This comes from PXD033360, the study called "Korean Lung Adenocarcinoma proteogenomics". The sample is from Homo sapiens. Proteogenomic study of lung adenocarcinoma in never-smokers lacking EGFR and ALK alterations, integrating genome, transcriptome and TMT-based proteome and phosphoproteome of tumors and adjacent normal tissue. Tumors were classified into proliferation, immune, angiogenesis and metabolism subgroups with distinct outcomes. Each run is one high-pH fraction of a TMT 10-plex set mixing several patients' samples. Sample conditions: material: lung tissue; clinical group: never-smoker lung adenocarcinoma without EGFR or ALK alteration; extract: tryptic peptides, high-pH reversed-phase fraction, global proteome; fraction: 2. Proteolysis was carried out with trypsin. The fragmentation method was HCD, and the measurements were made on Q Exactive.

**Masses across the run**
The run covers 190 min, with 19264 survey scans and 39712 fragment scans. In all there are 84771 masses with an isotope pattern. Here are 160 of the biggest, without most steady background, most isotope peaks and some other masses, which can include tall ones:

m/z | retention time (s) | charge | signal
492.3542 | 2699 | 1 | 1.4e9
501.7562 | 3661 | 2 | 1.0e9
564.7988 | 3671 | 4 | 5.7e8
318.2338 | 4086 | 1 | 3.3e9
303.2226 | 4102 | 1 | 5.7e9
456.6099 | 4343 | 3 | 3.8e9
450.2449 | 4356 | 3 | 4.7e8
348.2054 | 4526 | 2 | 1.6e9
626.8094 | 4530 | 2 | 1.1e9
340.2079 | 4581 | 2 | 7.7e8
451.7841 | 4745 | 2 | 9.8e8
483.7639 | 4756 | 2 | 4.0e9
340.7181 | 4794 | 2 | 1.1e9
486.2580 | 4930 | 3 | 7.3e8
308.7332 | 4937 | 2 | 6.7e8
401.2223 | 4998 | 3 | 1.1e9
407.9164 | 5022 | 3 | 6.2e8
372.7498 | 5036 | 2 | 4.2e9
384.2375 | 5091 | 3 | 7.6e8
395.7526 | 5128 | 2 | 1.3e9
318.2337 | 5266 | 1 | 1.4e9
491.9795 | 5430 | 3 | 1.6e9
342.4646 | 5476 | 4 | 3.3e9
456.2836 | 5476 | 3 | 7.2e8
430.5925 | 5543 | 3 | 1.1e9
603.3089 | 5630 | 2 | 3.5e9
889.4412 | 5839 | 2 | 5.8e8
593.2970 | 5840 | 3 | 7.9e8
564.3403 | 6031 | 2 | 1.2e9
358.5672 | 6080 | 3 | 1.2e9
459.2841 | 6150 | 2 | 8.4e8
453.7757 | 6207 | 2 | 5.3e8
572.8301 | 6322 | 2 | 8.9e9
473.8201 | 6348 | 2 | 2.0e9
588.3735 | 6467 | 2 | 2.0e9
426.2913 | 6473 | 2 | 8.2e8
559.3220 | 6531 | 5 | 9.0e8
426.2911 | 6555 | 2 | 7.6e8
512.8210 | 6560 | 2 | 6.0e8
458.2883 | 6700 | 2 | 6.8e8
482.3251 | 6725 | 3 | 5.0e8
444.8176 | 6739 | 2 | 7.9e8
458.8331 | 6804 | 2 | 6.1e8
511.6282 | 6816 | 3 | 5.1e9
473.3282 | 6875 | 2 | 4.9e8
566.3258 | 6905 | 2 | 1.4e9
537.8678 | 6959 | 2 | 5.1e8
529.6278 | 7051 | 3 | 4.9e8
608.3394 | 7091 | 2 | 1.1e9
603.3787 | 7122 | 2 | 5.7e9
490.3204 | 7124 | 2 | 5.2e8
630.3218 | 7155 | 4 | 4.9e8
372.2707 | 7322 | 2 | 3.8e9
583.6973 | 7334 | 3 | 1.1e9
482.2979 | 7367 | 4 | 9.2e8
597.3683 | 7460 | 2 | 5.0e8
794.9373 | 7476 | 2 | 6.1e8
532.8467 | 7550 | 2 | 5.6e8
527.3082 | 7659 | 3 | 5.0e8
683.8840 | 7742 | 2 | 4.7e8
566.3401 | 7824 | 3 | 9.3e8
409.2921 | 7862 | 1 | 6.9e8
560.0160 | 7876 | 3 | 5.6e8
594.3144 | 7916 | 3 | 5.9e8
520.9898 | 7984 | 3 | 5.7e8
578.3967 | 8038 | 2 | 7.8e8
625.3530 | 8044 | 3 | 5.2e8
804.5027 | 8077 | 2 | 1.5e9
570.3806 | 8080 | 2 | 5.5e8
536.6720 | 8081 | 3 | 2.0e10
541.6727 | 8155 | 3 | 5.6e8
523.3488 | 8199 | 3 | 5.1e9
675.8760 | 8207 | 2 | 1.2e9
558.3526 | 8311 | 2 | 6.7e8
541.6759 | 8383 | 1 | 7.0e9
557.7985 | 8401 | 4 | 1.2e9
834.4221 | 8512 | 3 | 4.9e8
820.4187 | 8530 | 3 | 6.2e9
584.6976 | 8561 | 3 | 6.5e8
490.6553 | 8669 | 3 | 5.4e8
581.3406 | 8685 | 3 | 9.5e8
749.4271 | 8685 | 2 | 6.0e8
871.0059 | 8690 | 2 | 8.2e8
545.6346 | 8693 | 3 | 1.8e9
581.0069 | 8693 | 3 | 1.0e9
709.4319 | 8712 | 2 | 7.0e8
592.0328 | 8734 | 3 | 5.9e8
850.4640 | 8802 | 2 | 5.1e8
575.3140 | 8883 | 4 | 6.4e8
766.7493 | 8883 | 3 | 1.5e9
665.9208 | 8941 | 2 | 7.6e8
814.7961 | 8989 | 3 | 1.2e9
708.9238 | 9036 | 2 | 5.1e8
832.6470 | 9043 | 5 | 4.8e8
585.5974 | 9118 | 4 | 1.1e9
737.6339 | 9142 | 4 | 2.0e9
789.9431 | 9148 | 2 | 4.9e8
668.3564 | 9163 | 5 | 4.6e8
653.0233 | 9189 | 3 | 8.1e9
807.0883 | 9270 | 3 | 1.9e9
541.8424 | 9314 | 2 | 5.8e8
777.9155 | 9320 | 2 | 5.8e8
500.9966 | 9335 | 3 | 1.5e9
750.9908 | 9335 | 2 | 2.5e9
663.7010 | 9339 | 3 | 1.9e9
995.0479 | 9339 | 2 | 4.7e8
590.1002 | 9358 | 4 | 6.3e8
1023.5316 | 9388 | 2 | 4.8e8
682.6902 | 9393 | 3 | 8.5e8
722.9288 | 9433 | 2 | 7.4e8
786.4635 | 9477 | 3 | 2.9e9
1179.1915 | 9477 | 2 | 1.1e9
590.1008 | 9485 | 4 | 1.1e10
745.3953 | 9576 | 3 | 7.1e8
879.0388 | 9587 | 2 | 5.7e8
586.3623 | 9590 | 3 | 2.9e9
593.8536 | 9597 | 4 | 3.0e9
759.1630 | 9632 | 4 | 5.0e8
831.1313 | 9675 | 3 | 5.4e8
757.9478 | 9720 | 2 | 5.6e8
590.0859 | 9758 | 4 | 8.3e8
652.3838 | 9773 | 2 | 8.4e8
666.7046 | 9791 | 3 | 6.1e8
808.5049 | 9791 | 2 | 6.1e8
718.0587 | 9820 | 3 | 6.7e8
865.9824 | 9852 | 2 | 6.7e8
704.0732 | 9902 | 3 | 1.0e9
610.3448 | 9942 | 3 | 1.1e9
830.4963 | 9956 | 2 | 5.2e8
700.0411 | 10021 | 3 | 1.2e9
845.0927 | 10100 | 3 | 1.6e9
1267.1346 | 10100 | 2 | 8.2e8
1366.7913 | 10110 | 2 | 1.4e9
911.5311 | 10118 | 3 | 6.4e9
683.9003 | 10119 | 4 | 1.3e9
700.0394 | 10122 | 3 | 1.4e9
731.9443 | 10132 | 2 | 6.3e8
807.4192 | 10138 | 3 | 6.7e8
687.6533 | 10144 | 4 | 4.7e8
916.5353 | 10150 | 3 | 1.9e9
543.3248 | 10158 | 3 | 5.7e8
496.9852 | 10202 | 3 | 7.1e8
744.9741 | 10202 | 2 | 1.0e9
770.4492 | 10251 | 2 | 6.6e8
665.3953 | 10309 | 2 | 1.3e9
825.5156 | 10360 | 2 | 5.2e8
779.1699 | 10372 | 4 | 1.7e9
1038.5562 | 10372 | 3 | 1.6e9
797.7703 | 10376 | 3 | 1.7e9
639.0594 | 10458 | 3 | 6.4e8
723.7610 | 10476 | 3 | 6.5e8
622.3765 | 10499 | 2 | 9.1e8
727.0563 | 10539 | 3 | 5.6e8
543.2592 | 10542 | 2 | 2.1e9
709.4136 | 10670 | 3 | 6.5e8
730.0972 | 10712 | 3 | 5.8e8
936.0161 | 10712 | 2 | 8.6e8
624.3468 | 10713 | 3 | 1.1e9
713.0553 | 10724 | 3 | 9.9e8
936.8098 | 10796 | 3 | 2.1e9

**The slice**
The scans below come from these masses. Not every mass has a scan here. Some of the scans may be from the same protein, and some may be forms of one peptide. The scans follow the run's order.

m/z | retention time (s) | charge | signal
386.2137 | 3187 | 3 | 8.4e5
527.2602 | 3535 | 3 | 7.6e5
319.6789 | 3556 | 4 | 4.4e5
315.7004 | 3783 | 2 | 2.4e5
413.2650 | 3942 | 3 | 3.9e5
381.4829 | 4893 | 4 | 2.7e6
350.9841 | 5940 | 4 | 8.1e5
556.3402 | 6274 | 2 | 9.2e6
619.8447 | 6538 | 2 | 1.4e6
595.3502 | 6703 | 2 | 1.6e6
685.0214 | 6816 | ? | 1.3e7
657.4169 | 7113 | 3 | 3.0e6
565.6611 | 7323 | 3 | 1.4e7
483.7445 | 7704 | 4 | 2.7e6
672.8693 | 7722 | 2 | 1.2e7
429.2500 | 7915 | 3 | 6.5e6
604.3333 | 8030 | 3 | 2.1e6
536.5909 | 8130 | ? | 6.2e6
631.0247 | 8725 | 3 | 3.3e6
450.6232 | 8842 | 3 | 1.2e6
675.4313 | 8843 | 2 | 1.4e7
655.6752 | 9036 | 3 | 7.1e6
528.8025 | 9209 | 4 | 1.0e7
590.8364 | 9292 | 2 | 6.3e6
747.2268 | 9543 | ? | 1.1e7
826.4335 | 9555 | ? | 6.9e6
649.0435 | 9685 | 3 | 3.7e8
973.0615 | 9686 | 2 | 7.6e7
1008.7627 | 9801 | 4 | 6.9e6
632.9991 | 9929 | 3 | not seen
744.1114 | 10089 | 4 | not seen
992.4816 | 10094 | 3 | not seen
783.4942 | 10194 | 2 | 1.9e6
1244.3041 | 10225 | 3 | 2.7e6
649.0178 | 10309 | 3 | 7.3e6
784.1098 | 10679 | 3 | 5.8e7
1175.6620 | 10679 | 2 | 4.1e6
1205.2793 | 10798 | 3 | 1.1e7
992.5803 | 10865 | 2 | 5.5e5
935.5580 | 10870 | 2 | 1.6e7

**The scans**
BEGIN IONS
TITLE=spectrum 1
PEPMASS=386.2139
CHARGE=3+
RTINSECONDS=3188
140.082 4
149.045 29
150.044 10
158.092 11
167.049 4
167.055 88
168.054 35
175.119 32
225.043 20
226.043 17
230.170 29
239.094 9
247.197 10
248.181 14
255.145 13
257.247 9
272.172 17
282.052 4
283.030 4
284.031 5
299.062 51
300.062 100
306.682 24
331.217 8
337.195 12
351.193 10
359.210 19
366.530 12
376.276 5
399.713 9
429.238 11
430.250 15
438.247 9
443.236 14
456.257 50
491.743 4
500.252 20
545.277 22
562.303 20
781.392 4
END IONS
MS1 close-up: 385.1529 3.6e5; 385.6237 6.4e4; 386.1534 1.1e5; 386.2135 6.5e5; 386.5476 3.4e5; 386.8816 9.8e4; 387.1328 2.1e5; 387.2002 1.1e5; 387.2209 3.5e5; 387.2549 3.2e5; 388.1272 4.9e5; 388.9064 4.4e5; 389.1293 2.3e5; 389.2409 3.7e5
Peptide matches:
#1 [TMT6plex]-EADRPSPR | 0.99
Interpreted peaks:
456.26  y4
175.12  y1
230.17  intact tag
306.68  y5++
545.28  b3
359.21  b1
272.17  y2
430.25  b2
443.24  b6++
255.15  y2-NH3
158.09  y1-NH3
351.19  b4++
438.25  y4-H2O
331.22  a1

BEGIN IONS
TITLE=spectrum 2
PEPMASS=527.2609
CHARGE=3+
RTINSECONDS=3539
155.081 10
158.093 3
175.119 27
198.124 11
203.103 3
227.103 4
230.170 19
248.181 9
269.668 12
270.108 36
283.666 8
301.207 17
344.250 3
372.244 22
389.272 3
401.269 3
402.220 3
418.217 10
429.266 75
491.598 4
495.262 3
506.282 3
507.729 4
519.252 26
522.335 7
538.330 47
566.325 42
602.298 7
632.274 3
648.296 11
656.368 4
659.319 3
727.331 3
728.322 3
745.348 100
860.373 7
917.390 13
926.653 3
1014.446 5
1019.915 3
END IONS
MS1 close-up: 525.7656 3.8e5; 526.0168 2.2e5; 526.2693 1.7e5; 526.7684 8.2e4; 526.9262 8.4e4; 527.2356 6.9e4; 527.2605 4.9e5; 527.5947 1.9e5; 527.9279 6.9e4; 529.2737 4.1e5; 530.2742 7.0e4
Peptide matches:
#1 [TMT6plex]-AAGHPGDPESQQ[Deamidated]R | 0.65
#2 [TMT6plex]-AAGHPGDPESQ[Deamidated]QR | 0.35
Interpreted peaks (first sequence):
745.35  y6
429.27  b3
538.33  a4
566.33  b4
270.11  int PGD
175.12  y1
519.25  y4
372.24  b2
230.17  intact tag
301.21  b1
917.39  y8
648.30  y5
155.08  int PG
418.22  b7++
283.67  b4++
860.37  y7
1014.45  y9
507.73  y9++
227.10  int PE
728.32  y6-NH3
401.27  a3
344.25  a2
727.33  y6-H2O
158.09  y1-NH3

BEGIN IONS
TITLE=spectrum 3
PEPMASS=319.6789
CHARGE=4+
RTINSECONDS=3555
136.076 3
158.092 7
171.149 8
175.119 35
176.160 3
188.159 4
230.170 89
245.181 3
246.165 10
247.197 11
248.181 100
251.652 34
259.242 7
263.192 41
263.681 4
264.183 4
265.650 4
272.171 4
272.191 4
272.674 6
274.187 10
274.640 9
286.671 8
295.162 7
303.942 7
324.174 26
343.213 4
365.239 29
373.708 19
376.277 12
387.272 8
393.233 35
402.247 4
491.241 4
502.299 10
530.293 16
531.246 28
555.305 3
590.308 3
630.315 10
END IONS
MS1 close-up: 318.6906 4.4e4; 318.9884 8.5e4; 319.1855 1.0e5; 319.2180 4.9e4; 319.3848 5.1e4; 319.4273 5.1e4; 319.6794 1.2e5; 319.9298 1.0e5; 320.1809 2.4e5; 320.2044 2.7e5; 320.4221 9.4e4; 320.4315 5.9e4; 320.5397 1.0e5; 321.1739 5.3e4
Peptide matches:
#1 [TMT6plex]-YHVVGC[Carbamidomethyl]RR | 0.90
Interpreted peaks:
230.17  intact tag
175.12  y1
393.23  b1
365.24  a1
531.25  y4-NH3
324.17  y5++
373.71  y6++
530.29  b2
630.32  y5-NH3
502.30  a2
274.64  y4++
295.16  y7+++
158.09  y1-NH3
265.65  b2++
136.08  Imm-Y

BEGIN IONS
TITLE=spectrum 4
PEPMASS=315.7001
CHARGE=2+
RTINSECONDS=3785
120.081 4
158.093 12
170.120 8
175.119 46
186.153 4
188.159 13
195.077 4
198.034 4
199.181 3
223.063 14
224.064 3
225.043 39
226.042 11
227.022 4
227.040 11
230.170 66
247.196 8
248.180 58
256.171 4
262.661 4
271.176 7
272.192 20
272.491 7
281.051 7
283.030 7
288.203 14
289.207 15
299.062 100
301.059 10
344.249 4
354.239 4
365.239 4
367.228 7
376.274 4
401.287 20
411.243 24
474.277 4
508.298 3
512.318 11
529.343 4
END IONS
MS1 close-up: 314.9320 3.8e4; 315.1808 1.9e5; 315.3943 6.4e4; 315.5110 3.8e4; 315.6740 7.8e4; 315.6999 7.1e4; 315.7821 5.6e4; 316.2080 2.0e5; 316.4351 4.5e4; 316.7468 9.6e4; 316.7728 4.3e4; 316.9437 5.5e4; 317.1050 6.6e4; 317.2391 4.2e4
Peptide matches: unknown

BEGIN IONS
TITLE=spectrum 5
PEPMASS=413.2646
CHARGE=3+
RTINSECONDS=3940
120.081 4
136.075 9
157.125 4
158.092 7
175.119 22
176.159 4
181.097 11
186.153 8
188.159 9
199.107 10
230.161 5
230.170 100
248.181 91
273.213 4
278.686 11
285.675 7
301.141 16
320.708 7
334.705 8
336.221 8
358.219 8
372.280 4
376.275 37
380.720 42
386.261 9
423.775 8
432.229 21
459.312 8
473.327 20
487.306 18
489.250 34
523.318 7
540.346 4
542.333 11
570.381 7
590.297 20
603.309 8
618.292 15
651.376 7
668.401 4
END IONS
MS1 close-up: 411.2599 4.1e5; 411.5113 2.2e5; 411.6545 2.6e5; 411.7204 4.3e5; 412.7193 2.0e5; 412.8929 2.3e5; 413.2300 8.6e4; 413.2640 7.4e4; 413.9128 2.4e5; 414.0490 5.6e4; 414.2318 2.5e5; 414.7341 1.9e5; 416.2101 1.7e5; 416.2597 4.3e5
Peptide matches:
#1 [TMT6plex]-RPGAGPPK[TMT6plex] | 0.70
Interpreted peaks:
230.17  intact tag
376.28  y1
473.33  y2
334.71  b5++
570.38  y3
523.32  b3-NH3
651.38  b5-NH3
540.35  b3
668.40  b5

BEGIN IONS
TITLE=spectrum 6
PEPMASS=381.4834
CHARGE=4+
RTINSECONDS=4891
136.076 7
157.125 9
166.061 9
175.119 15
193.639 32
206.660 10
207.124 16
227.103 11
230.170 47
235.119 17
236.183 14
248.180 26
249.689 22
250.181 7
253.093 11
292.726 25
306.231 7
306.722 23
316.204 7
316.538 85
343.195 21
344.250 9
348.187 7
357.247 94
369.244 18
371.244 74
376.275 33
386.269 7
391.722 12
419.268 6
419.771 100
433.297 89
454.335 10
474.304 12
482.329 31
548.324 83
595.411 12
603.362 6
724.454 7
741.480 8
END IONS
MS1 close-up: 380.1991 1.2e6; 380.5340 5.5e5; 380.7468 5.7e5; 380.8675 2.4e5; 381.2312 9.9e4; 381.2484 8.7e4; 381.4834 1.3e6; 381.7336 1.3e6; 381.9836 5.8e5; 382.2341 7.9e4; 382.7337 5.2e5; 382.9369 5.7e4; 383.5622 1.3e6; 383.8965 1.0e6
Peptide matches:
#1 [TMT6plex]-RILEPHN[Deamidated]GK[TMT6plex] | 0.99
Interpreted peaks:
419.77  b5++
433.30  y2
548.32  y3
371.24  b4++
230.17  intact tag
376.28  y1
193.64  b1++
482.33  b2-NH3
306.72  b3++
343.20  y4++
235.12  int PH
207.12  int PH-CO
595.41  b3-NH3
391.72  y5++
227.10  int EP
253.09  int HN[Deamidated]
741.48  b4
250.18  b2++
386.27  b1
724.45  b4-NH3

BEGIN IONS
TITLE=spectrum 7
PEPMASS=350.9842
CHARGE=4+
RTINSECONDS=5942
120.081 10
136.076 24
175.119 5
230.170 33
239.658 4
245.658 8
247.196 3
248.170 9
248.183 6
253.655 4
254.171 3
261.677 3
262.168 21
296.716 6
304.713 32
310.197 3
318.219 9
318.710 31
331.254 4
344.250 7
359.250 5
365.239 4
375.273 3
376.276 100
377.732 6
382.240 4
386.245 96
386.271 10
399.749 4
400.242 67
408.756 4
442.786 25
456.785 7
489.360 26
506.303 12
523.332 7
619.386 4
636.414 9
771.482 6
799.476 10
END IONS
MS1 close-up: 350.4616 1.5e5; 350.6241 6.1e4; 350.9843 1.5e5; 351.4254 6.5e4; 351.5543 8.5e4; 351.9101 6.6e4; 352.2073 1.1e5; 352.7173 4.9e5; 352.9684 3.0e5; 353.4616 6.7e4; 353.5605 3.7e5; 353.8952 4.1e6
Peptide matches:
#1 [TMT6plex]-RHLYILK[TMT6plex] | 0.50
#2 [TMT6plex]-RHLYLIK[TMT6plex] | 0.50
Interpreted peaks (first sequence):
376.28  y1
400.24  b4++
230.17  intact tag
318.71  b3++
489.36  y2
136.08  Imm-Y
262.17  b2++
506.30  b2-NH3
386.27  b1
799.48  b4
636.41  b3
456.79  b5++
523.33  b2
771.48  a4
359.25  y1-NH3
619.39  b3-NH3
253.66  b2-NH3++
310.20  b3-NH3++

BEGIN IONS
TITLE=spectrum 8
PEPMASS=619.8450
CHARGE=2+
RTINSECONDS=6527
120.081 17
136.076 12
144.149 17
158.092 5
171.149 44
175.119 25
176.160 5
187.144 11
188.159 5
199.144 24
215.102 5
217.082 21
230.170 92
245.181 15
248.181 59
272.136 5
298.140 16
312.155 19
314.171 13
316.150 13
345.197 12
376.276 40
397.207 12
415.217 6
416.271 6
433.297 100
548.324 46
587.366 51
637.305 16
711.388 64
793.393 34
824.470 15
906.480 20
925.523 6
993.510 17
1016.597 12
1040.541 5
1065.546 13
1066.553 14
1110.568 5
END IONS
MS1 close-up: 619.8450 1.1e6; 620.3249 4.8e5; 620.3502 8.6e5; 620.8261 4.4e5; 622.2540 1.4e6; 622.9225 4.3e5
Peptide matches:
#1 VVDTLYDGK[TMT6plex] | 0.99
Interpreted peaks:
433.30  y2
230.17  intact tag
711.39  y4
548.32  y3
171.15  a2
376.28  y1
199.14  b2
217.08  int DT
298.14  int VDT-H2O
824.47  y5
314.17  b3
316.15  int VDT
397.21  b4-H2O
136.08  Imm-Y
925.52  y6
416.27  y2-NH3
415.22  b4
1040.54  y7
215.10  int VD

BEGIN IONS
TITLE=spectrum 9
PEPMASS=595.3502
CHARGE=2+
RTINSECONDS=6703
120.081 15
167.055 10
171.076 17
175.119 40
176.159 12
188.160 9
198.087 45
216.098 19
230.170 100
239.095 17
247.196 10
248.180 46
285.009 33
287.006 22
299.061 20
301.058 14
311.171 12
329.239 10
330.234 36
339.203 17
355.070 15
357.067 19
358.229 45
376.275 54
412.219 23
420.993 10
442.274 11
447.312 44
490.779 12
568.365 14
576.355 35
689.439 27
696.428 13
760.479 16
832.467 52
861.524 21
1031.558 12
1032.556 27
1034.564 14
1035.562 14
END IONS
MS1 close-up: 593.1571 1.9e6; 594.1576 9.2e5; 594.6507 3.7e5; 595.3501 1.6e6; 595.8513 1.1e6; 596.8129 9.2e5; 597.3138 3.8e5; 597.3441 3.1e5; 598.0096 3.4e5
Peptide matches:
#1 [TMT6plex]-QPLQATFR | 0.98
Interpreted peaks:
230.17  intact tag
832.47  y7
358.23  b1
175.12  y1
330.23  a1
339.20  int PLQ
120.08  Imm-F
568.37  b3
696.43  b4

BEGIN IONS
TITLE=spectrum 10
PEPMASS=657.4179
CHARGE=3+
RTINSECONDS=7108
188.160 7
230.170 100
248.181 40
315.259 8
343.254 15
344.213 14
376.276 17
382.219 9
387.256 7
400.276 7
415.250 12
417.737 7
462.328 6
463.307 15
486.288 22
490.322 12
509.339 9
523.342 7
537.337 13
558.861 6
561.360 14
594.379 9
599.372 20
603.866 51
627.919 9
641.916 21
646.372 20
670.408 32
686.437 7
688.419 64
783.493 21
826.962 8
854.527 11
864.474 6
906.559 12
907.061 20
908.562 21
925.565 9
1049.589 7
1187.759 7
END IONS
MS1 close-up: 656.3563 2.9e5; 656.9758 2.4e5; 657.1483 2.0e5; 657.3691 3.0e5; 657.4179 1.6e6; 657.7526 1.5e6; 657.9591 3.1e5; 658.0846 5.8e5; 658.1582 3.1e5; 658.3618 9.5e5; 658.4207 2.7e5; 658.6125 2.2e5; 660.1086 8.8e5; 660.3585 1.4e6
Peptide matches:
#1 [TMT6plex]-NAALALAAK[TMT6plex]PQSK[TMT6plex] | 0.99
Interpreted peaks:
230.17  intact tag
688.42  y4
670.41  b5
486.29  b3
641.92  b9++
783.49  b6
599.37  b4
376.28  y1
463.31  y2
344.21  b1
415.25  b2
854.53  b7
925.57  b8
594.38  y7++
387.26  a2
523.34  y5++
686.44  y9++
1187.76  y7
558.86  y6++

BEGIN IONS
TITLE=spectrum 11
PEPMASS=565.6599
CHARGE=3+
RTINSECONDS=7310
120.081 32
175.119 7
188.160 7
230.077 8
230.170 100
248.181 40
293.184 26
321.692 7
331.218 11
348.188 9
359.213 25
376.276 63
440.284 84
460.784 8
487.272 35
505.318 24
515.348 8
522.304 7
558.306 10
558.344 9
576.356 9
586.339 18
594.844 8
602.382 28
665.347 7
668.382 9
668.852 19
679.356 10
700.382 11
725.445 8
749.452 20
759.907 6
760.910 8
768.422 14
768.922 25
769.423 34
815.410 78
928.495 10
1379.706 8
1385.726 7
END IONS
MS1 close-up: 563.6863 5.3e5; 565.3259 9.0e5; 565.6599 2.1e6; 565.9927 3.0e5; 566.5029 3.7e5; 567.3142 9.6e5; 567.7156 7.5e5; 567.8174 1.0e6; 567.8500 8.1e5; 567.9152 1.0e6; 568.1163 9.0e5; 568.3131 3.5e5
Peptide matches:
#1 [TMT6plex]-EQVNDLFSRK[TMT6plex] as its M+1 isotope | 0.99
Interpreted peaks:
230.17  intact tag
440.28  y5++
815.41  b5
376.28  y1
487.27  b2
120.08  Imm-F
602.38  y3-NH3
359.21  b1
749.45  y4-NH3
586.34  b3
331.22  a1
700.38  b4
928.50  b6
668.38  y9++
558.34  a3
230.08  int ND
515.35  y2-NH3

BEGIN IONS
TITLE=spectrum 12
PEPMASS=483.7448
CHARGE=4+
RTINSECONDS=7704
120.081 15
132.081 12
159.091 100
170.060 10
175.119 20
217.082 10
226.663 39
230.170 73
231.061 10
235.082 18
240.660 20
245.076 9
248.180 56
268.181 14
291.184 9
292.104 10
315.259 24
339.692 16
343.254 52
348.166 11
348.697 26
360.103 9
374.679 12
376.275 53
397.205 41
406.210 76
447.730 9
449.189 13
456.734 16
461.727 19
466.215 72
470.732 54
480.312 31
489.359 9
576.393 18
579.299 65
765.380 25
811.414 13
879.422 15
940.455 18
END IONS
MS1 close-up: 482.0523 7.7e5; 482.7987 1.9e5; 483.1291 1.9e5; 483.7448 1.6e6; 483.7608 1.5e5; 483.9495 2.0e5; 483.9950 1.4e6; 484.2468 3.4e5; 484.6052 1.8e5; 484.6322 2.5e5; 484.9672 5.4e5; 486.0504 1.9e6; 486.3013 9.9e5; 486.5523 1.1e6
Peptide matches:
#1 [TMT6plex]-LHTDDELNWLD[Dehydrated]HGR | 0.85
Interpreted peaks:
159.09  Imm-W
406.21  b5++
230.17  intact tag
466.22  y4
579.30  y5
470.73  b6++
343.25  b1
397.21  b5-H2O++
480.31  b2
348.70  b4++
765.38  y6
315.26  a1
175.12  y1
240.66  b2++
461.73  b6-H2O++
940.46  b6
235.08  int D[Dehydrated]H
339.69  b4-H2O++
879.42  y7
811.41  b5
449.19  y4-NH3
374.68  y6-NH3++
348.17  int LD[Dehydrated]H
231.06  int DD
292.10  int D[Dehydrated]HG
217.08  int TD
291.18  b3++
245.08  int DE
360.10  int DDE

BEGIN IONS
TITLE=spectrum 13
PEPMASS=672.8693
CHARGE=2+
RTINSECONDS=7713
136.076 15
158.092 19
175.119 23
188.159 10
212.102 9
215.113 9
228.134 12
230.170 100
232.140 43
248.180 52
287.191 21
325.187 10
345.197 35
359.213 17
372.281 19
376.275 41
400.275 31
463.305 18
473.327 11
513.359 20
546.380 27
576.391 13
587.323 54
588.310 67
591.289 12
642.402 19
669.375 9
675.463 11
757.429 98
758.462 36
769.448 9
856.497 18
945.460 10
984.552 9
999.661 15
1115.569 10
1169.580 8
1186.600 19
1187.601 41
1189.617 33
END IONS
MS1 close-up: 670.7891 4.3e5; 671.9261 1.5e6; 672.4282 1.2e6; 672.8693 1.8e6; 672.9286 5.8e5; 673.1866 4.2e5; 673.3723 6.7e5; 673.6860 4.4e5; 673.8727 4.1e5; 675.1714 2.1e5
Peptide matches:
#1 [TMT6plex]-GLLEDVQEGR | 0.99
Interpreted peaks:
230.17  intact tag
757.43  b5
588.31  y5
232.14  y2
400.28  b2
175.12  y1
287.19  b1
513.36  b3
158.09  y1-NH3
642.40  b4
372.28  a2
856.50  b6
945.46  y8
215.11  y2-NH3
984.55  b7

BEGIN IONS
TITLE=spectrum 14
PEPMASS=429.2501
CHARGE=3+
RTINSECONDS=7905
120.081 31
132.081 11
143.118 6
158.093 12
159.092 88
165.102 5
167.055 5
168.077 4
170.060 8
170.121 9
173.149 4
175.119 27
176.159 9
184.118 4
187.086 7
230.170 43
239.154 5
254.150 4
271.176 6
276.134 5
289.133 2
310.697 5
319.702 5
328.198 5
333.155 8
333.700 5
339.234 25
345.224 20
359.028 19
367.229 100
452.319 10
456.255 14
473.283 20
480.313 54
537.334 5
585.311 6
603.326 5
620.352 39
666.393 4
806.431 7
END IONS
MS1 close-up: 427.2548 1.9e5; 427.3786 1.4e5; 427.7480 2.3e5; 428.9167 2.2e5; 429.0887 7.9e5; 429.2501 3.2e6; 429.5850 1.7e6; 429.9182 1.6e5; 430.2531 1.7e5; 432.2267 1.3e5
Peptide matches:
#1 [TMT6plex]-HLWFQGIR | 0.99
Interpreted peaks:
367.23  b1
159.09  Imm-W
480.31  b2
230.17  intact tag
620.35  y5
120.08  Imm-F
175.12  y1
339.23  a1
345.22  y3
473.28  y4
456.26  y4-NH3
158.09  y1-NH3
452.32  a2
333.16  int FQG
806.43  y6
271.18  y2-NH3
333.70  b3++
276.13  int FQ
603.33  y5-NH3
328.20  y3-NH3
666.39  b3
184.12  b1++

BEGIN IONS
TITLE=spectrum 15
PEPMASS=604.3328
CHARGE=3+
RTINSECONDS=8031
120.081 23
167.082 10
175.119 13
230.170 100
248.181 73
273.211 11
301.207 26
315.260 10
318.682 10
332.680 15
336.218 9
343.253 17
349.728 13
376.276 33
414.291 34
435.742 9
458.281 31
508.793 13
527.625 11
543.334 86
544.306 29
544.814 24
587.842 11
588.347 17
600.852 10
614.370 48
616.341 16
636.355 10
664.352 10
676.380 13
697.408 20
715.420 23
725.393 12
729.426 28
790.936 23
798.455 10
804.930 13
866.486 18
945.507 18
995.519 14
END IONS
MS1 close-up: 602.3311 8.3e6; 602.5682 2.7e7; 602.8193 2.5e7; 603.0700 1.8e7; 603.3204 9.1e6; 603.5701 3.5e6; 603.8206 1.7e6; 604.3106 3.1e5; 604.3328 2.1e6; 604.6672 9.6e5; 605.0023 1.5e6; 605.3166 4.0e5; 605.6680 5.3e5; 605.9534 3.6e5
Peptide matches:
#1 [TMT6plex]-ALEATTEHIRQELA | 0.99
Interpreted peaks:
230.17  intact tag
543.33  b3
614.37  b4
414.29  b2
729.43  y6
301.21  b1
715.42  b5
697.41  b5-H2O
866.49  y7
945.51  b7
616.34  y5
995.52  y8
676.38  b10++
804.93  b12++
273.21  a1
798.46  b6-H2O

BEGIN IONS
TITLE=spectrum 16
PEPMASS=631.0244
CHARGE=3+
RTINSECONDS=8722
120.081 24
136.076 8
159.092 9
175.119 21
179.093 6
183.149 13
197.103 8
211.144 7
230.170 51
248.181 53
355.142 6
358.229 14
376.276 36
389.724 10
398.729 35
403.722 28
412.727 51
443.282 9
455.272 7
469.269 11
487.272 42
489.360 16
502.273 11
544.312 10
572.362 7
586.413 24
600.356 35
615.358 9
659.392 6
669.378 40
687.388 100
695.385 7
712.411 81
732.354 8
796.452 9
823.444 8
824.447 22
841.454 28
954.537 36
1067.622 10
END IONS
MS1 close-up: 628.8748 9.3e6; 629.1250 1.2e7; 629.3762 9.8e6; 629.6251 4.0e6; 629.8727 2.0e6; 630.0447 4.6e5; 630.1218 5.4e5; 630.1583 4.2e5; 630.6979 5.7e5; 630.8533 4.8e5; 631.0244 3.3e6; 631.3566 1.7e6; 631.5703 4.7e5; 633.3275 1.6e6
Peptide matches:
#1 [TMT6plex]-QEISHLIEPLANAAR | 0.99
Interpreted peaks:
687.39  b4
712.41  y7
230.17  intact tag
412.73  b5++
487.27  b2
669.38  b4-H2O
954.54  y9
600.36  b3
403.72  b5-H2O++
841.45  y8
824.45  b5
175.12  y1
358.23  b1
183.15  int PL-CO
469.27  b6++
502.27  y5
1067.62  y10
796.45  a5
615.36  y6
572.36  a3
211.14  int PL
695.39  y7-NH3
659.39  a4

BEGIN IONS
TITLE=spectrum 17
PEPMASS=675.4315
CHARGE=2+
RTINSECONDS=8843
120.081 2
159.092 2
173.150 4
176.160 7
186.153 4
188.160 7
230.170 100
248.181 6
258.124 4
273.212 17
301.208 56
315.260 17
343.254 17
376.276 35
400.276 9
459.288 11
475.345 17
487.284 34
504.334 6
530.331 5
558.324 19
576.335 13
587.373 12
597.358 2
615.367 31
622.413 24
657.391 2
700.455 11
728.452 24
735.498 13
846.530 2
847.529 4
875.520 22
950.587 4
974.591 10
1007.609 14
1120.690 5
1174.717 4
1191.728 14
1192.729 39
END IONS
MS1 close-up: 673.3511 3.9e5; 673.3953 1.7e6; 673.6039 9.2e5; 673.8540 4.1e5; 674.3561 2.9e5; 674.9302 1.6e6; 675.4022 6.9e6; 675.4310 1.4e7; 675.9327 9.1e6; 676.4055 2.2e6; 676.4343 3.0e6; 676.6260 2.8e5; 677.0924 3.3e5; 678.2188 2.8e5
Peptide matches:
#1 [TMT6plex]-LGSQIFVK[TMT6plex] | 0.99
Interpreted peaks:
230.17  intact tag
376.28  y1
615.37  b4
728.45  b5
622.41  y3
875.52  b6
343.25  b1
315.26  a1
475.35  y2
1007.61  y7
735.50  y4
587.37  a4
700.46  a5
974.59  b7
400.28  b2
950.59  y6
847.53  a6
846.53  y5-NH3
597.36  b4-H2O
120.08  Imm-F

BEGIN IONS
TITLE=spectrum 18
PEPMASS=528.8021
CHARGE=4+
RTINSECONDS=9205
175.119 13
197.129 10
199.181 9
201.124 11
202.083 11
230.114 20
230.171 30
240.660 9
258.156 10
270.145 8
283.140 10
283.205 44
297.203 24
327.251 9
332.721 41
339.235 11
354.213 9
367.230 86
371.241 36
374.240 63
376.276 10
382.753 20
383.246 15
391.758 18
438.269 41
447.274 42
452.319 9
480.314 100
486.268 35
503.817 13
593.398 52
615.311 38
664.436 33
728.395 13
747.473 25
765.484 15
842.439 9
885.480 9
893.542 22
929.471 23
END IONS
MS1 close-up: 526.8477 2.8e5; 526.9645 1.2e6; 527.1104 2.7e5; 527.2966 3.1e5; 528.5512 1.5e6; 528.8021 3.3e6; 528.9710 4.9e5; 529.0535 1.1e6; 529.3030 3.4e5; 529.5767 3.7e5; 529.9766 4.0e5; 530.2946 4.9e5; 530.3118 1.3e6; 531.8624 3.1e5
Peptide matches:
#1 [TMT6plex]-HLIATQLLSNLEDIM[Oxidation]R | 0.90
Interpreted peaks:
480.31  b2
367.23  b1
374.24  b5-H2O++
593.40  b3
447.27  b6++
332.72  b4++
438.27  b6-H2O++
615.31  y5-CH4SO
371.24  y3-CH4SO
486.27  y4-CH4SO
664.44  b4
230.17  intact tag
747.47  b5-H2O
297.20  b3++
929.47  y8-CH4SO
893.54  b6
230.11  int TQ
383.25  b5++
765.48  b5
728.40  y6-CH4SO
175.12  y1
503.82  b7++
201.12  int LS
202.08  int SN
339.24  a1
258.16  y2-CH4SO
842.44  y7-CH4SO
452.32  a2
240.66  b2++

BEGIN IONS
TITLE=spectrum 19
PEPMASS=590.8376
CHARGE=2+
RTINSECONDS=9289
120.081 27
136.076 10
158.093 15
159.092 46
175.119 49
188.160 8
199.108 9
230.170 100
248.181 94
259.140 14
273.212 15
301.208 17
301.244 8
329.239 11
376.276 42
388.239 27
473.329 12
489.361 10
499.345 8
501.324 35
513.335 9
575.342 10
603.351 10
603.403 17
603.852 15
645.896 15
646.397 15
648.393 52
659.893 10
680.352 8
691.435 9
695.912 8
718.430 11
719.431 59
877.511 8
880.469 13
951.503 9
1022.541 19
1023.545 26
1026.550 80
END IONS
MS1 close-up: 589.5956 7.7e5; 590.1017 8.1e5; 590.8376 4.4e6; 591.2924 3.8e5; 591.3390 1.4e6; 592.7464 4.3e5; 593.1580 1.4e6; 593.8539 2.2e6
Peptide matches:
#1 [TMT6plex]-ASIFAWTR | 0.99
Interpreted peaks:
230.17  intact tag
719.43  b5
648.39  b4
175.12  y1
159.09  Imm-W
501.32  b3
120.08  Imm-F
388.24  b2
301.21  b1
158.09  y1-NH3
273.21  a1
259.14  y2-NH3
880.47  y7
473.33  a3
691.44  a5
680.35  y5

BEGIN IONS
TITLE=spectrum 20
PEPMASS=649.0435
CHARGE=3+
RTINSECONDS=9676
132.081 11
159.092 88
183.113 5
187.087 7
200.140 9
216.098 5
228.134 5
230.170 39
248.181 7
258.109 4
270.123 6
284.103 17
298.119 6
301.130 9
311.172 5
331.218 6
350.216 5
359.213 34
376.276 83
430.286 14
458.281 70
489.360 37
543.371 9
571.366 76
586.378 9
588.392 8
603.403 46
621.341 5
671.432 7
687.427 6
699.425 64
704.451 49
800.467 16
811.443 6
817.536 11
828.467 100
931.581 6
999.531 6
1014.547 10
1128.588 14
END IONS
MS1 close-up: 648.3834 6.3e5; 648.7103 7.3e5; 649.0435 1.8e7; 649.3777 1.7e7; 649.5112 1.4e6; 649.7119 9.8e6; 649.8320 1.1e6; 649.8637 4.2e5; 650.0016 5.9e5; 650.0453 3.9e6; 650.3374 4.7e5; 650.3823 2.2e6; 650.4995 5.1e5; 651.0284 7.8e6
Peptide matches:
#1 [TMT6plex]-EVIQEWNLTNIK[TMT6plex] | 0.99
Interpreted peaks:
828.47  b5
159.09  Imm-W
376.28  y1
571.37  b3
458.28  b2
699.43  b4
704.45  y4
603.40  y3
230.17  intact tag
489.36  y2
359.21  b1
800.47  a5
430.29  a2
1128.59  b7
817.54  y5
1014.55  b6
543.37  a3
200.14  int NL-CO
301.13  int WN
586.38  y3-NH3
671.43  a4
331.22  a1
811.44  b5-NH3
931.58  y6
687.43  y4-NH3
228.13  int NL
216.10  int TN
258.11  int QE

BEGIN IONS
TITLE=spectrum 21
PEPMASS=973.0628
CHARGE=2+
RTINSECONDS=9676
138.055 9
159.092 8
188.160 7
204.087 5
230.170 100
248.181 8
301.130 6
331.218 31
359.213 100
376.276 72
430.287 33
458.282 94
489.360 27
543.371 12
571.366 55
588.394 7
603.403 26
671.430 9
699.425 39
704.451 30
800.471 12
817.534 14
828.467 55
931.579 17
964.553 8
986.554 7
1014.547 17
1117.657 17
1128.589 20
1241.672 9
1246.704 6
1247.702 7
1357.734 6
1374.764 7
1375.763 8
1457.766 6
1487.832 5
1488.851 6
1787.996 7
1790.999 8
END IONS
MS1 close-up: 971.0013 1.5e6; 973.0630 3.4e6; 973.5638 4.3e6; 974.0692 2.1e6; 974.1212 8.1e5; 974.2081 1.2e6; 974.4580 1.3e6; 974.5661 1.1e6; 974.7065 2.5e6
The same neutral mass as scan 20, at another charge and at about the same time. The peaks in common include that scan's b6, b7, y1, y2, y3, y4, y5 and y6.
Peptide matches:
#1 [TMT6plex]-EVIQEWNLTNIK[TMT6plex] | 0.99
Interpreted peaks:
230.17  intact tag
359.21  b1
458.28  b2
376.28  y1
571.37  b3
828.47  b5
699.43  b4
430.29  a2
331.22  a1
704.45  y4
489.36  y2
603.40  y3
1128.59  b7
931.58  y6
1117.66  y7
1014.55  b6
817.53  y5
800.47  a5
543.37  a3
1241.67  b8
671.43  a4
159.09  Imm-W
964.55  precursor-NH3++
1375.76  y9 isotope
1247.70  y8 isotope
1374.76  y9
986.55  a6
1246.70  y8
301.13  int WN
1357.73  y9-NH3
1487.83  y10

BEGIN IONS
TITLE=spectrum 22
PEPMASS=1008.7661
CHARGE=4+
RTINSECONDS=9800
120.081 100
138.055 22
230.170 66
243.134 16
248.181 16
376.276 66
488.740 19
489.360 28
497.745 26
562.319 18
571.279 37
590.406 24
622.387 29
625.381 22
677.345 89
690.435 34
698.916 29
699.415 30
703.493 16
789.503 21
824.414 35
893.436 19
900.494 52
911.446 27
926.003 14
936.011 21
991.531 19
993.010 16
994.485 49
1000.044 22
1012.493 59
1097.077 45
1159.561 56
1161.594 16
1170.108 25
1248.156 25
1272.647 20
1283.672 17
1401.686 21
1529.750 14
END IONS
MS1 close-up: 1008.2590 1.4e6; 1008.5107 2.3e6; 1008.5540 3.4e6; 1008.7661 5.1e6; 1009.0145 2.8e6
Peptide matches:
#1 [TMT6plex]-FGQDFSTFLEAGVEM[Oxidation]AGQAPSQEDRAQVVSNLK[TMT6plex] as its M+1 isotope | 0.98
Interpreted peaks:
120.08  Imm-F
677.35  b4
230.17  intact tag
376.28  y1
1012.49  b7
1159.56  b8
900.49  y14++
994.49  b7-H2O
824.41  b5
690.44  y4
622.39  y9++
489.36  y2
911.45  b6
1000.04  y16++
1401.69  b10
789.50  y5
936.01  y15++
1272.65  b9
893.44  b6-H2O
991.53  y16-NH3++
562.32  b3
243.13  int LE
1529.75  b12

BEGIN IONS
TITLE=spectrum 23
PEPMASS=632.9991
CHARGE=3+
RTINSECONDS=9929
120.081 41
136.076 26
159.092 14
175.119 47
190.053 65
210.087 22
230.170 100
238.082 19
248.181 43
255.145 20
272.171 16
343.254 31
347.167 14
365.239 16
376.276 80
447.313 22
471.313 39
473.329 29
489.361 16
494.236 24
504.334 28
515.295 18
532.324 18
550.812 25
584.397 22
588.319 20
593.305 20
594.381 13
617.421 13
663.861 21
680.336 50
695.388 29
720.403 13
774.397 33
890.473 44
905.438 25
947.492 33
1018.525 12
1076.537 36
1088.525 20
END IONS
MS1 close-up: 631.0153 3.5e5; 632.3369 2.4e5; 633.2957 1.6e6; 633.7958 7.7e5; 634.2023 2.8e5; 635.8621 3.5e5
Peptide matches:
#1 [TMT6plex]-IQLC[Carbamidomethyl]DNDIYFIPR as its M+1 isotope | 0.98
Interpreted peaks:
230.17  intact tag
175.12  y1
120.08  Imm-F
471.31  b2
343.25  b1
695.39  y5
136.08  Imm-Y
584.40  b3
255.15  y2-NH3
1088.53  b7
532.32  y4
515.30  y4-NH3
272.17  y2

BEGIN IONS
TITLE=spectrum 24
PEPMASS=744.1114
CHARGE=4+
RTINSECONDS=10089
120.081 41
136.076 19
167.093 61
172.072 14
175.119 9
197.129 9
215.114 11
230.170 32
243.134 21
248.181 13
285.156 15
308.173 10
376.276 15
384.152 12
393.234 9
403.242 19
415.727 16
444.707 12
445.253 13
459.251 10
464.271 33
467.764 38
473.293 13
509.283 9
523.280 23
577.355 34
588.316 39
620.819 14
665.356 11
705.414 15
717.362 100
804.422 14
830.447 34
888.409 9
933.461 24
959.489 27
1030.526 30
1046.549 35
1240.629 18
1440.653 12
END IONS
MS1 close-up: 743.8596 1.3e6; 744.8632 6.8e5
Peptide matches:
#1 [TMT6plex]-TAADELEAFLGGGAPGGRHPGGGDYEEL as its M+1 isotope | 0.90
Interpreted peaks:
717.36  b5
120.08  Imm-F
588.32  b4
830.45  b6
230.17  intact tag
1030.53  b8
959.49  b7
243.13  y2-H2O
136.08  Imm-Y
285.16  int LGGG
172.07  int GGG
473.29  b3
1440.65  y14
384.15  int PGGGD

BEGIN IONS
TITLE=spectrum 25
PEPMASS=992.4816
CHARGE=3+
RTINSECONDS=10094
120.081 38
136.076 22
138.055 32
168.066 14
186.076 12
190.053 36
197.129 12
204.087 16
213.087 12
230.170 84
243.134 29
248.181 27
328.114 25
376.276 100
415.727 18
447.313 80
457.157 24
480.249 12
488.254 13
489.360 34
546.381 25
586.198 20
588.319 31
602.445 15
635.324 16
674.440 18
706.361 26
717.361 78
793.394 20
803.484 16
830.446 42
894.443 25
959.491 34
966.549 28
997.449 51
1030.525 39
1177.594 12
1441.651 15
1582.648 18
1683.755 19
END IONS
Peptide matches:
#1 [TMT6plex]-TAADELEAFLGGGAPGGRHPGGGDYEEL as its M+3 isotope | 0.60
Interpreted peaks:
230.17  intact tag
717.36  b5
830.45  b6
1030.53  b8
120.08  Imm-F
959.49  b7
588.32  b4
243.13  y2-H2O
136.08  Imm-Y
1177.59  b9

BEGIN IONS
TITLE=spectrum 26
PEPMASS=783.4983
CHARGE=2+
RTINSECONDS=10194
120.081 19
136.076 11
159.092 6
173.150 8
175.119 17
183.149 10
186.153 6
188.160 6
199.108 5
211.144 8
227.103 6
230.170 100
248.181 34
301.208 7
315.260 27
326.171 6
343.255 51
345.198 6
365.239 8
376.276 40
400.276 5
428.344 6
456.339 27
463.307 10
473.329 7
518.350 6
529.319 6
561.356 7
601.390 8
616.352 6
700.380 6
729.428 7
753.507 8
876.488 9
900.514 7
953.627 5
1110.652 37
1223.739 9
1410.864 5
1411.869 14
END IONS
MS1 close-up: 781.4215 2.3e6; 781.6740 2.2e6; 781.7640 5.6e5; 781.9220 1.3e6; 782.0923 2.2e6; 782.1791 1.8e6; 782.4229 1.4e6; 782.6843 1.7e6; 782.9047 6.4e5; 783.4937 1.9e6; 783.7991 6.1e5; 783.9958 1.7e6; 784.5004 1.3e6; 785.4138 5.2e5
Peptide matches:
#1 [TMT6plex]-LLPLSVTPEVLR | 0.99
Interpreted peaks:
230.17  intact tag
343.26  b1
1110.65  y10
315.26  a1
456.34  b2
175.12  y1
1223.74  y11
753.51  b5
900.51  y8
428.34  a2
326.17  int PEV
953.63  b7

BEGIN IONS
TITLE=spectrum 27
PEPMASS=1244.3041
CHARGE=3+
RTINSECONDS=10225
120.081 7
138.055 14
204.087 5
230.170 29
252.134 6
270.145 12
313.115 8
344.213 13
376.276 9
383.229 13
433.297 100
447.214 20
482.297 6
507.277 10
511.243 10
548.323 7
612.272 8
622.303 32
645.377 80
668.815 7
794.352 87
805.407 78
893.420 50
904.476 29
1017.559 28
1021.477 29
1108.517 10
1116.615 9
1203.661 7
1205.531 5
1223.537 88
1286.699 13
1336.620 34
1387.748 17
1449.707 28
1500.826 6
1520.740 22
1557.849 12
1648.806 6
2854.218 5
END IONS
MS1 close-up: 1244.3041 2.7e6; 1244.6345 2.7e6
Peptide matches:
#1 [TMT6plex]-NYDGDVQSDILAQGFGSLGLM[Oxidation]TSVLVC[Carbamidomethyl]PDGK[TMT6plex] | 0.90
Interpreted peaks:
433.30  y2
1223.54  b9
794.35  b5
645.38  y4
805.41  y5
893.42  b6
1336.62  b10
622.30  b3
1021.48  b7
230.17  intact tag
904.48  y6
1017.56  y7
1449.71  b11
1520.74  b12
1387.75  y11-CH4SO
1286.70  y10-H2O
344.21  b1
1557.85  y13-CH4SO
1108.52  b8
507.28  b2
376.28  y1
548.32  y3
120.08  Imm-F
1203.66  y9
1500.83  y12-CH4SO
1648.81  b13
1205.53  b9-H2O

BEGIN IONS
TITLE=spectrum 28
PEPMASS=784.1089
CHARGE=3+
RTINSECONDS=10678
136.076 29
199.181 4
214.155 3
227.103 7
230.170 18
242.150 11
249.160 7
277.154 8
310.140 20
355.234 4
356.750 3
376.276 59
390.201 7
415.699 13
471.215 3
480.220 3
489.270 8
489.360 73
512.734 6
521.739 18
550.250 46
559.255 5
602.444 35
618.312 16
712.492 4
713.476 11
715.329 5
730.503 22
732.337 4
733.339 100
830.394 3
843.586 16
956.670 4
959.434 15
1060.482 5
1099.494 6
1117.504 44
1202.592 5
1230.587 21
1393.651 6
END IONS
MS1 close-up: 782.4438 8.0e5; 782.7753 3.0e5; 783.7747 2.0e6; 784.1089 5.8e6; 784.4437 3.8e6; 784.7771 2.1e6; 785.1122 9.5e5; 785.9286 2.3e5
Peptide matches:
#1 [TMT6plex]-C[Carbamidomethyl]VEDPETGLYLLQIIK[TMT6plex] as its M+1 isotope | 0.99
Interpreted peaks:
733.34  b4
489.36  y2
376.28  y1
1117.50  b8
602.44  y3
136.08  Imm-Y
730.50  y4
1230.59  b9
230.17  intact tag
843.59  y5
618.31  b3
959.43  b6
713.48  y4-NH3
242.15  int LQ
489.27  b2
277.15  int LY
249.16  int LY-CO
390.20  b1
227.10  int PE
1099.49  b8-H2O
1393.65  b10
715.33  b4-H2O
1202.59  a9
1060.48  b7
956.67  y6
355.23  int LLQ
712.49  y4-H2O
214.16  int LQ-CO
830.39  b5

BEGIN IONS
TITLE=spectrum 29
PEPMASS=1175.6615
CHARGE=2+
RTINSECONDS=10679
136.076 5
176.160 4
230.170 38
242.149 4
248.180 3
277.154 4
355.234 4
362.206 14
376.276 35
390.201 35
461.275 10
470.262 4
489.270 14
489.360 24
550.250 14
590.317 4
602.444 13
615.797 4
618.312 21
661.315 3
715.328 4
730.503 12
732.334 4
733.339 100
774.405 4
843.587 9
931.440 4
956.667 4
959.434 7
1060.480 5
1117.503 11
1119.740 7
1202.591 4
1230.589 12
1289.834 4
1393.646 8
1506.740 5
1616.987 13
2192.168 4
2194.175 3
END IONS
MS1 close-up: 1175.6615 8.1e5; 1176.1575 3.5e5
Peptide matches:
#1 [TMT6plex]-C[Carbamidomethyl]VEDPETGLYLLQIIK[TMT6plex] as its M+1 isotope | 0.99
Interpreted peaks:
733.34  b4
230.17  intact tag
390.20  b1
376.28  y1
489.36  y2
618.31  b3
362.21  a1
489.27  b2
602.44  y3
1616.99  y12
730.50  y4
1230.59  b9
1117.50  b8
461.28  a2
843.59  y5
1393.65  b10
959.43  b6
1119.74  y7
1060.48  b7
1506.74  b11
136.08  Imm-Y
277.15  int LY
956.67  y6
242.15  int LQ
590.32  a3
1289.83  y9
355.23  int LLQ
1202.59  a9
931.44  a6
715.33  b4-H2O
661.32  int PETGLY

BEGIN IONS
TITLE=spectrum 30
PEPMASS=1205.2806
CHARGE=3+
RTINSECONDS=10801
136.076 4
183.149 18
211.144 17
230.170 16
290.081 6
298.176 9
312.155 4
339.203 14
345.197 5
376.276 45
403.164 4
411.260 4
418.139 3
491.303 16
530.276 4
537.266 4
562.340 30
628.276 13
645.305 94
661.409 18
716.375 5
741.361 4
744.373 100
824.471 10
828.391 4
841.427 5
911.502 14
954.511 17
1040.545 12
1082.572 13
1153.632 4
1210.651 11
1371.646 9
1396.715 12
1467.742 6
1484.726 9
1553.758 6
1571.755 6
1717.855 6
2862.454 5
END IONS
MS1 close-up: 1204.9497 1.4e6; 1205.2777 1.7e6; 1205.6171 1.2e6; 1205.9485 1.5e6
Peptide matches:
#1 [TMT6plex]-DANDVPIQC[Carbamidomethyl]EISPLISYAGEGLESYVADK[TMT6plex] as its M+2 isotope | 0.99
Interpreted peaks:
744.37  b5
645.31  b4
376.28  y1
562.34  y3
183.15  int PI-CO
661.41  y4
211.14  int PI
954.51  b7
491.30  y2
230.17  intact tag
911.50  y6
339.20  int PIQ
628.28  b4-NH3
1082.57  b8
1040.55  y7
1396.72  y11
1210.65  y9
824.47  y5
1371.65  b10
1484.73  b11
298.18  int ISP
1571.76  b12
290.08  int C[Carbamidomethyl]E
1717.86  y14
1467.74  y12
1553.76  b12-H2O
841.43  b6
716.38  a5
345.20  b1
411.26  int ISPL
530.28  b3
741.36  int PIQC[Carbamidomethyl]EI
403.16  int C[Carbamidomethyl]EI
312.16  int DVP
1153.63  y8
136.08  Imm-Y
418.14  int QC[Carbamidomethyl]E

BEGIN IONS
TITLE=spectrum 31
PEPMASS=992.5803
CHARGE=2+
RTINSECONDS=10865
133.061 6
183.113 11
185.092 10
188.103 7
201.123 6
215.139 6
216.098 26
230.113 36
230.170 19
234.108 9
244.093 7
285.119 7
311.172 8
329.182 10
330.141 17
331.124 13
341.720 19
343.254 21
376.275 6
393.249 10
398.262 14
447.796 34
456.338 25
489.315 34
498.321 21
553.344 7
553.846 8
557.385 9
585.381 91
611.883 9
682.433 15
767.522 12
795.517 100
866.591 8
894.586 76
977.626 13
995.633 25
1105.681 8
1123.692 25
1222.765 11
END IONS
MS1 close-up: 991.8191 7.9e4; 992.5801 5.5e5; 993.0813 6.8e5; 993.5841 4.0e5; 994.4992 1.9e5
Peptide matches:
#1 [TMT6plex]-LLEPLVTQVTTLVNTN | 0.99
Interpreted peaks:
795.52  b5
585.38  b3
894.59  b6
230.11  int TQ
216.10  y2-H2O
995.63  b7
1123.69  b8
456.34  b2
343.25  b1
230.17  intact tag
330.14  y3-H2O
682.43  b4
331.12  y3-NH3
977.63  b7-H2O
767.52  a5
1222.77  b9
183.11  int VT-H2O
329.18  int VTQ
234.11  y2
557.39  a3
866.59  a6
311.17  int VTQ-H2O
1105.68  b8-H2O
201.12  int VT
133.06  y1
215.14  int TL

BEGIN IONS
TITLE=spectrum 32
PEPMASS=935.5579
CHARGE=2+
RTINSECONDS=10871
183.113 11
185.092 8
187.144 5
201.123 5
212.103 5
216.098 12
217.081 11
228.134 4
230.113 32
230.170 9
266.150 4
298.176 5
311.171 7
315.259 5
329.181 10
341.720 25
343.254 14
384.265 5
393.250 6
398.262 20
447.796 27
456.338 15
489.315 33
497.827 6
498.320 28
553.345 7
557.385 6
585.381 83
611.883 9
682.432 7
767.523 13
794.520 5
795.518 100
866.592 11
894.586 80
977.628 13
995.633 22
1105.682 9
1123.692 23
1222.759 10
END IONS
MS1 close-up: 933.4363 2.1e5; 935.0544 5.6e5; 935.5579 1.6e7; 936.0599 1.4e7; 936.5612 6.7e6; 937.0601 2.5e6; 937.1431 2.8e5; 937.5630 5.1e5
Compared with scan 31, this peptide measures about 114.04 Da lighter. Shared peaks include that scan's b2, b3, b4, b5, b6, b7, b8 and b9.
Peptide matches:
#1 [TMT6plex]-LLEPLVTQVTTLVNT | 0.99
Interpreted peaks:
795.52  b5
585.38  b3
894.59  b6
230.11  int TQ
1123.69  b8
995.63  b7
456.34  b2
343.25  b1
767.52  a5
977.63  b7-H2O
216.10  y2-H2O
217.08  y2-NH3
866.59  a6
183.11  int VT-H2O
1222.76  b9
329.18  int VTQ
230.17  intact tag
1105.68  b8-H2O
682.43  b4
311.17  int VTQ-H2O
557.39  a3
212.10  int TQ-H2O
315.26  a1
201.12  int VT
228.13  int QV

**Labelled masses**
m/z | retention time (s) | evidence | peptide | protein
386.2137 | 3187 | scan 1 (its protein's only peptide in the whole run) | [TMT6plex]-EADRPSPR | STYK1 (rests on one peptide)
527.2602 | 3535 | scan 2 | [TMT6plex]-AAGHPGDPESQQ[Deamidated]R (site uncertain) | TLN1
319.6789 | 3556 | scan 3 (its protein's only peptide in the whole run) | [TMT6plex]-YHVVGC[Carbamidomethyl]RR | STAB1 (rests on one peptide)
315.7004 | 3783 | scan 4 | unknown | -
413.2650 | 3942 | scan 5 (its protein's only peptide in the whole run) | [TMT6plex]-RPGAGPPK[TMT6plex] (uncertain) | MAPK8IP1, if the peptide is right (rests on one peptide)
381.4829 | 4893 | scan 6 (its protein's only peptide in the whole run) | [TMT6plex]-RILEPHN[Deamidated]GK[TMT6plex] | PTPN1 (rests on one peptide)
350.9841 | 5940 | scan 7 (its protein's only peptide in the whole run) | [TMT6plex]-RHLYILK[TMT6plex] (I or L uncertain) | SLFN5 (or a close relative) (rests on one peptide)
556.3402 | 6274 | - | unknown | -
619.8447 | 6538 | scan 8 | VVDTLYDGK[TMT6plex] | TJP2
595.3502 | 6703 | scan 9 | [TMT6plex]-QPLQATFR | EPPK1
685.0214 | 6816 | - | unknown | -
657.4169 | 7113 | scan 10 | [TMT6plex]-NAALALAAK[TMT6plex]PQSK[TMT6plex] | CTNNA1
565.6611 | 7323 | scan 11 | [TMT6plex]-EQVNDLFSRK[TMT6plex] as its M+1 isotope | GTF2I (or a close relative)
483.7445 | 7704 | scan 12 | [TMT6plex]-LHTDDELNWLD[Dehydrated]HGR | TLN1
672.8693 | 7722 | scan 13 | [TMT6plex]-GLLEDVQEGR | EPPK1
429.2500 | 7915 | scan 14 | [TMT6plex]-HLWFQGIR | EPPK1
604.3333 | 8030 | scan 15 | [TMT6plex]-ALEATTEHIRQELA | TLN1
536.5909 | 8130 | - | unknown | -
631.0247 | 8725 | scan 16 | [TMT6plex]-QEISHLIEPLANAAR | TLN1
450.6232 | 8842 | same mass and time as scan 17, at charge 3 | [TMT6plex]-LGSQIFVK[TMT6plex] | TJP2
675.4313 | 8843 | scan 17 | [TMT6plex]-LGSQIFVK[TMT6plex] | TJP2
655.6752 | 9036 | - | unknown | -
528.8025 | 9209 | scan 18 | [TMT6plex]-HLIATQLLSNLEDIM[Oxidation]R | ADGRE5
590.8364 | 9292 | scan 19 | [TMT6plex]-ASIFAWTR | IDH2 (or a close relative)
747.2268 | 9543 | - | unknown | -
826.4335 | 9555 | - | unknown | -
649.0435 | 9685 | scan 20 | [TMT6plex]-EVIQEWNLTNIK[TMT6plex] | TLN1
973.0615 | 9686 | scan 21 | [TMT6plex]-EVIQEWNLTNIK[TMT6plex] | TLN1
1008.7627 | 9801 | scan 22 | [TMT6plex]-FGQDFSTFLEAGVEM[Oxidation]AGQAPSQEDRAQVVSNLK[TMT6plex] as its M+1 isotope | TLN1
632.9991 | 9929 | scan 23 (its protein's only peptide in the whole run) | [TMT6plex]-IQLC[Carbamidomethyl]DNDIYFIPR as its M+1 isotope | RSBN1 (rests on one peptide)
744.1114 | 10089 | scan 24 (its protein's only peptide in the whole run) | [TMT6plex]-TAADELEAFLGGGAPGGRHPGGGDYEEL as its M+1 isotope | RABL6 (rests on one peptide)
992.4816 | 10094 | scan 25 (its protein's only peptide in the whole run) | [TMT6plex]-TAADELEAFLGGGAPGGRHPGGGDYEEL as its M+3 isotope (uncertain) | RABL6, if the peptide is right (rests on one peptide)
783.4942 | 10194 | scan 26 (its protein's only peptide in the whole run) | [TMT6plex]-LLPLSVTPEVLR | URI1 (rests on one peptide)
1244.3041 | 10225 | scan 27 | [TMT6plex]-NYDGDVQSDILAQGFGSLGLM[Oxidation]TSVLVC[Carbamidomethyl]PDGK[TMT6plex] | IDH2
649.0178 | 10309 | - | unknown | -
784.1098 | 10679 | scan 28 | [TMT6plex]-C[Carbamidomethyl]VEDPETGLYLLQIIK[TMT6plex] as its M+1 isotope | EPPK1
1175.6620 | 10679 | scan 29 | [TMT6plex]-C[Carbamidomethyl]VEDPETGLYLLQIIK[TMT6plex] as its M+1 isotope | EPPK1
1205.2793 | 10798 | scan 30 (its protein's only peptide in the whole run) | [TMT6plex]-DANDVPIQC[Carbamidomethyl]EISPLISYAGEGLESYVADK[TMT6plex] as its M+2 isotope | UAP1 (rests on one peptide)
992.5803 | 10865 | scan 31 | [TMT6plex]-LLEPLVTQVTTLVNTN | CTNNA1
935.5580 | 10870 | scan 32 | [TMT6plex]-LLEPLVTQVTTLVNT | CTNNA1 (or a close relative)

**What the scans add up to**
- Scans 2, 12, 15, 16, 20, 21 and 22: 6 peptides of Talin-1 (TLN1, Q9Y490). These scans cover residues 165-178, 346-357, 1172-1184, 1274-1306, 1707-1721 and 2145-2158 of its 2541 residues.
- Scans 8 and 17: 2 peptides of Tight junction protein 2 (TJP2, Q9UDY2). These scans cover residues 323-330 and 633-641 of its 1190 residues.
- Scans 9, 13, 14, 28 and 29: 4 peptides of Epiplakin (EPPK1, P58107). These scans cover residues 1160-1169, 1515-1522, 1746-1761 and 2171-2178 of its 5088 residues.
- Scans 10, 31 and 32: 3 peptides of Catenin alpha-1 (CTNNA1, P35221). These scans cover residues 28-43 and 466-478 of its 906 residues. 1 of the peptides could also come from a close relative.
- Scans 19 and 27: 2 peptides of Isocitrate dehydrogenase [NADP], mitochondrial (IDH2, P48735). These scans cover residues 310-340 and 370-377 of its 452 residues. 1 of the peptides could also come from a close relative.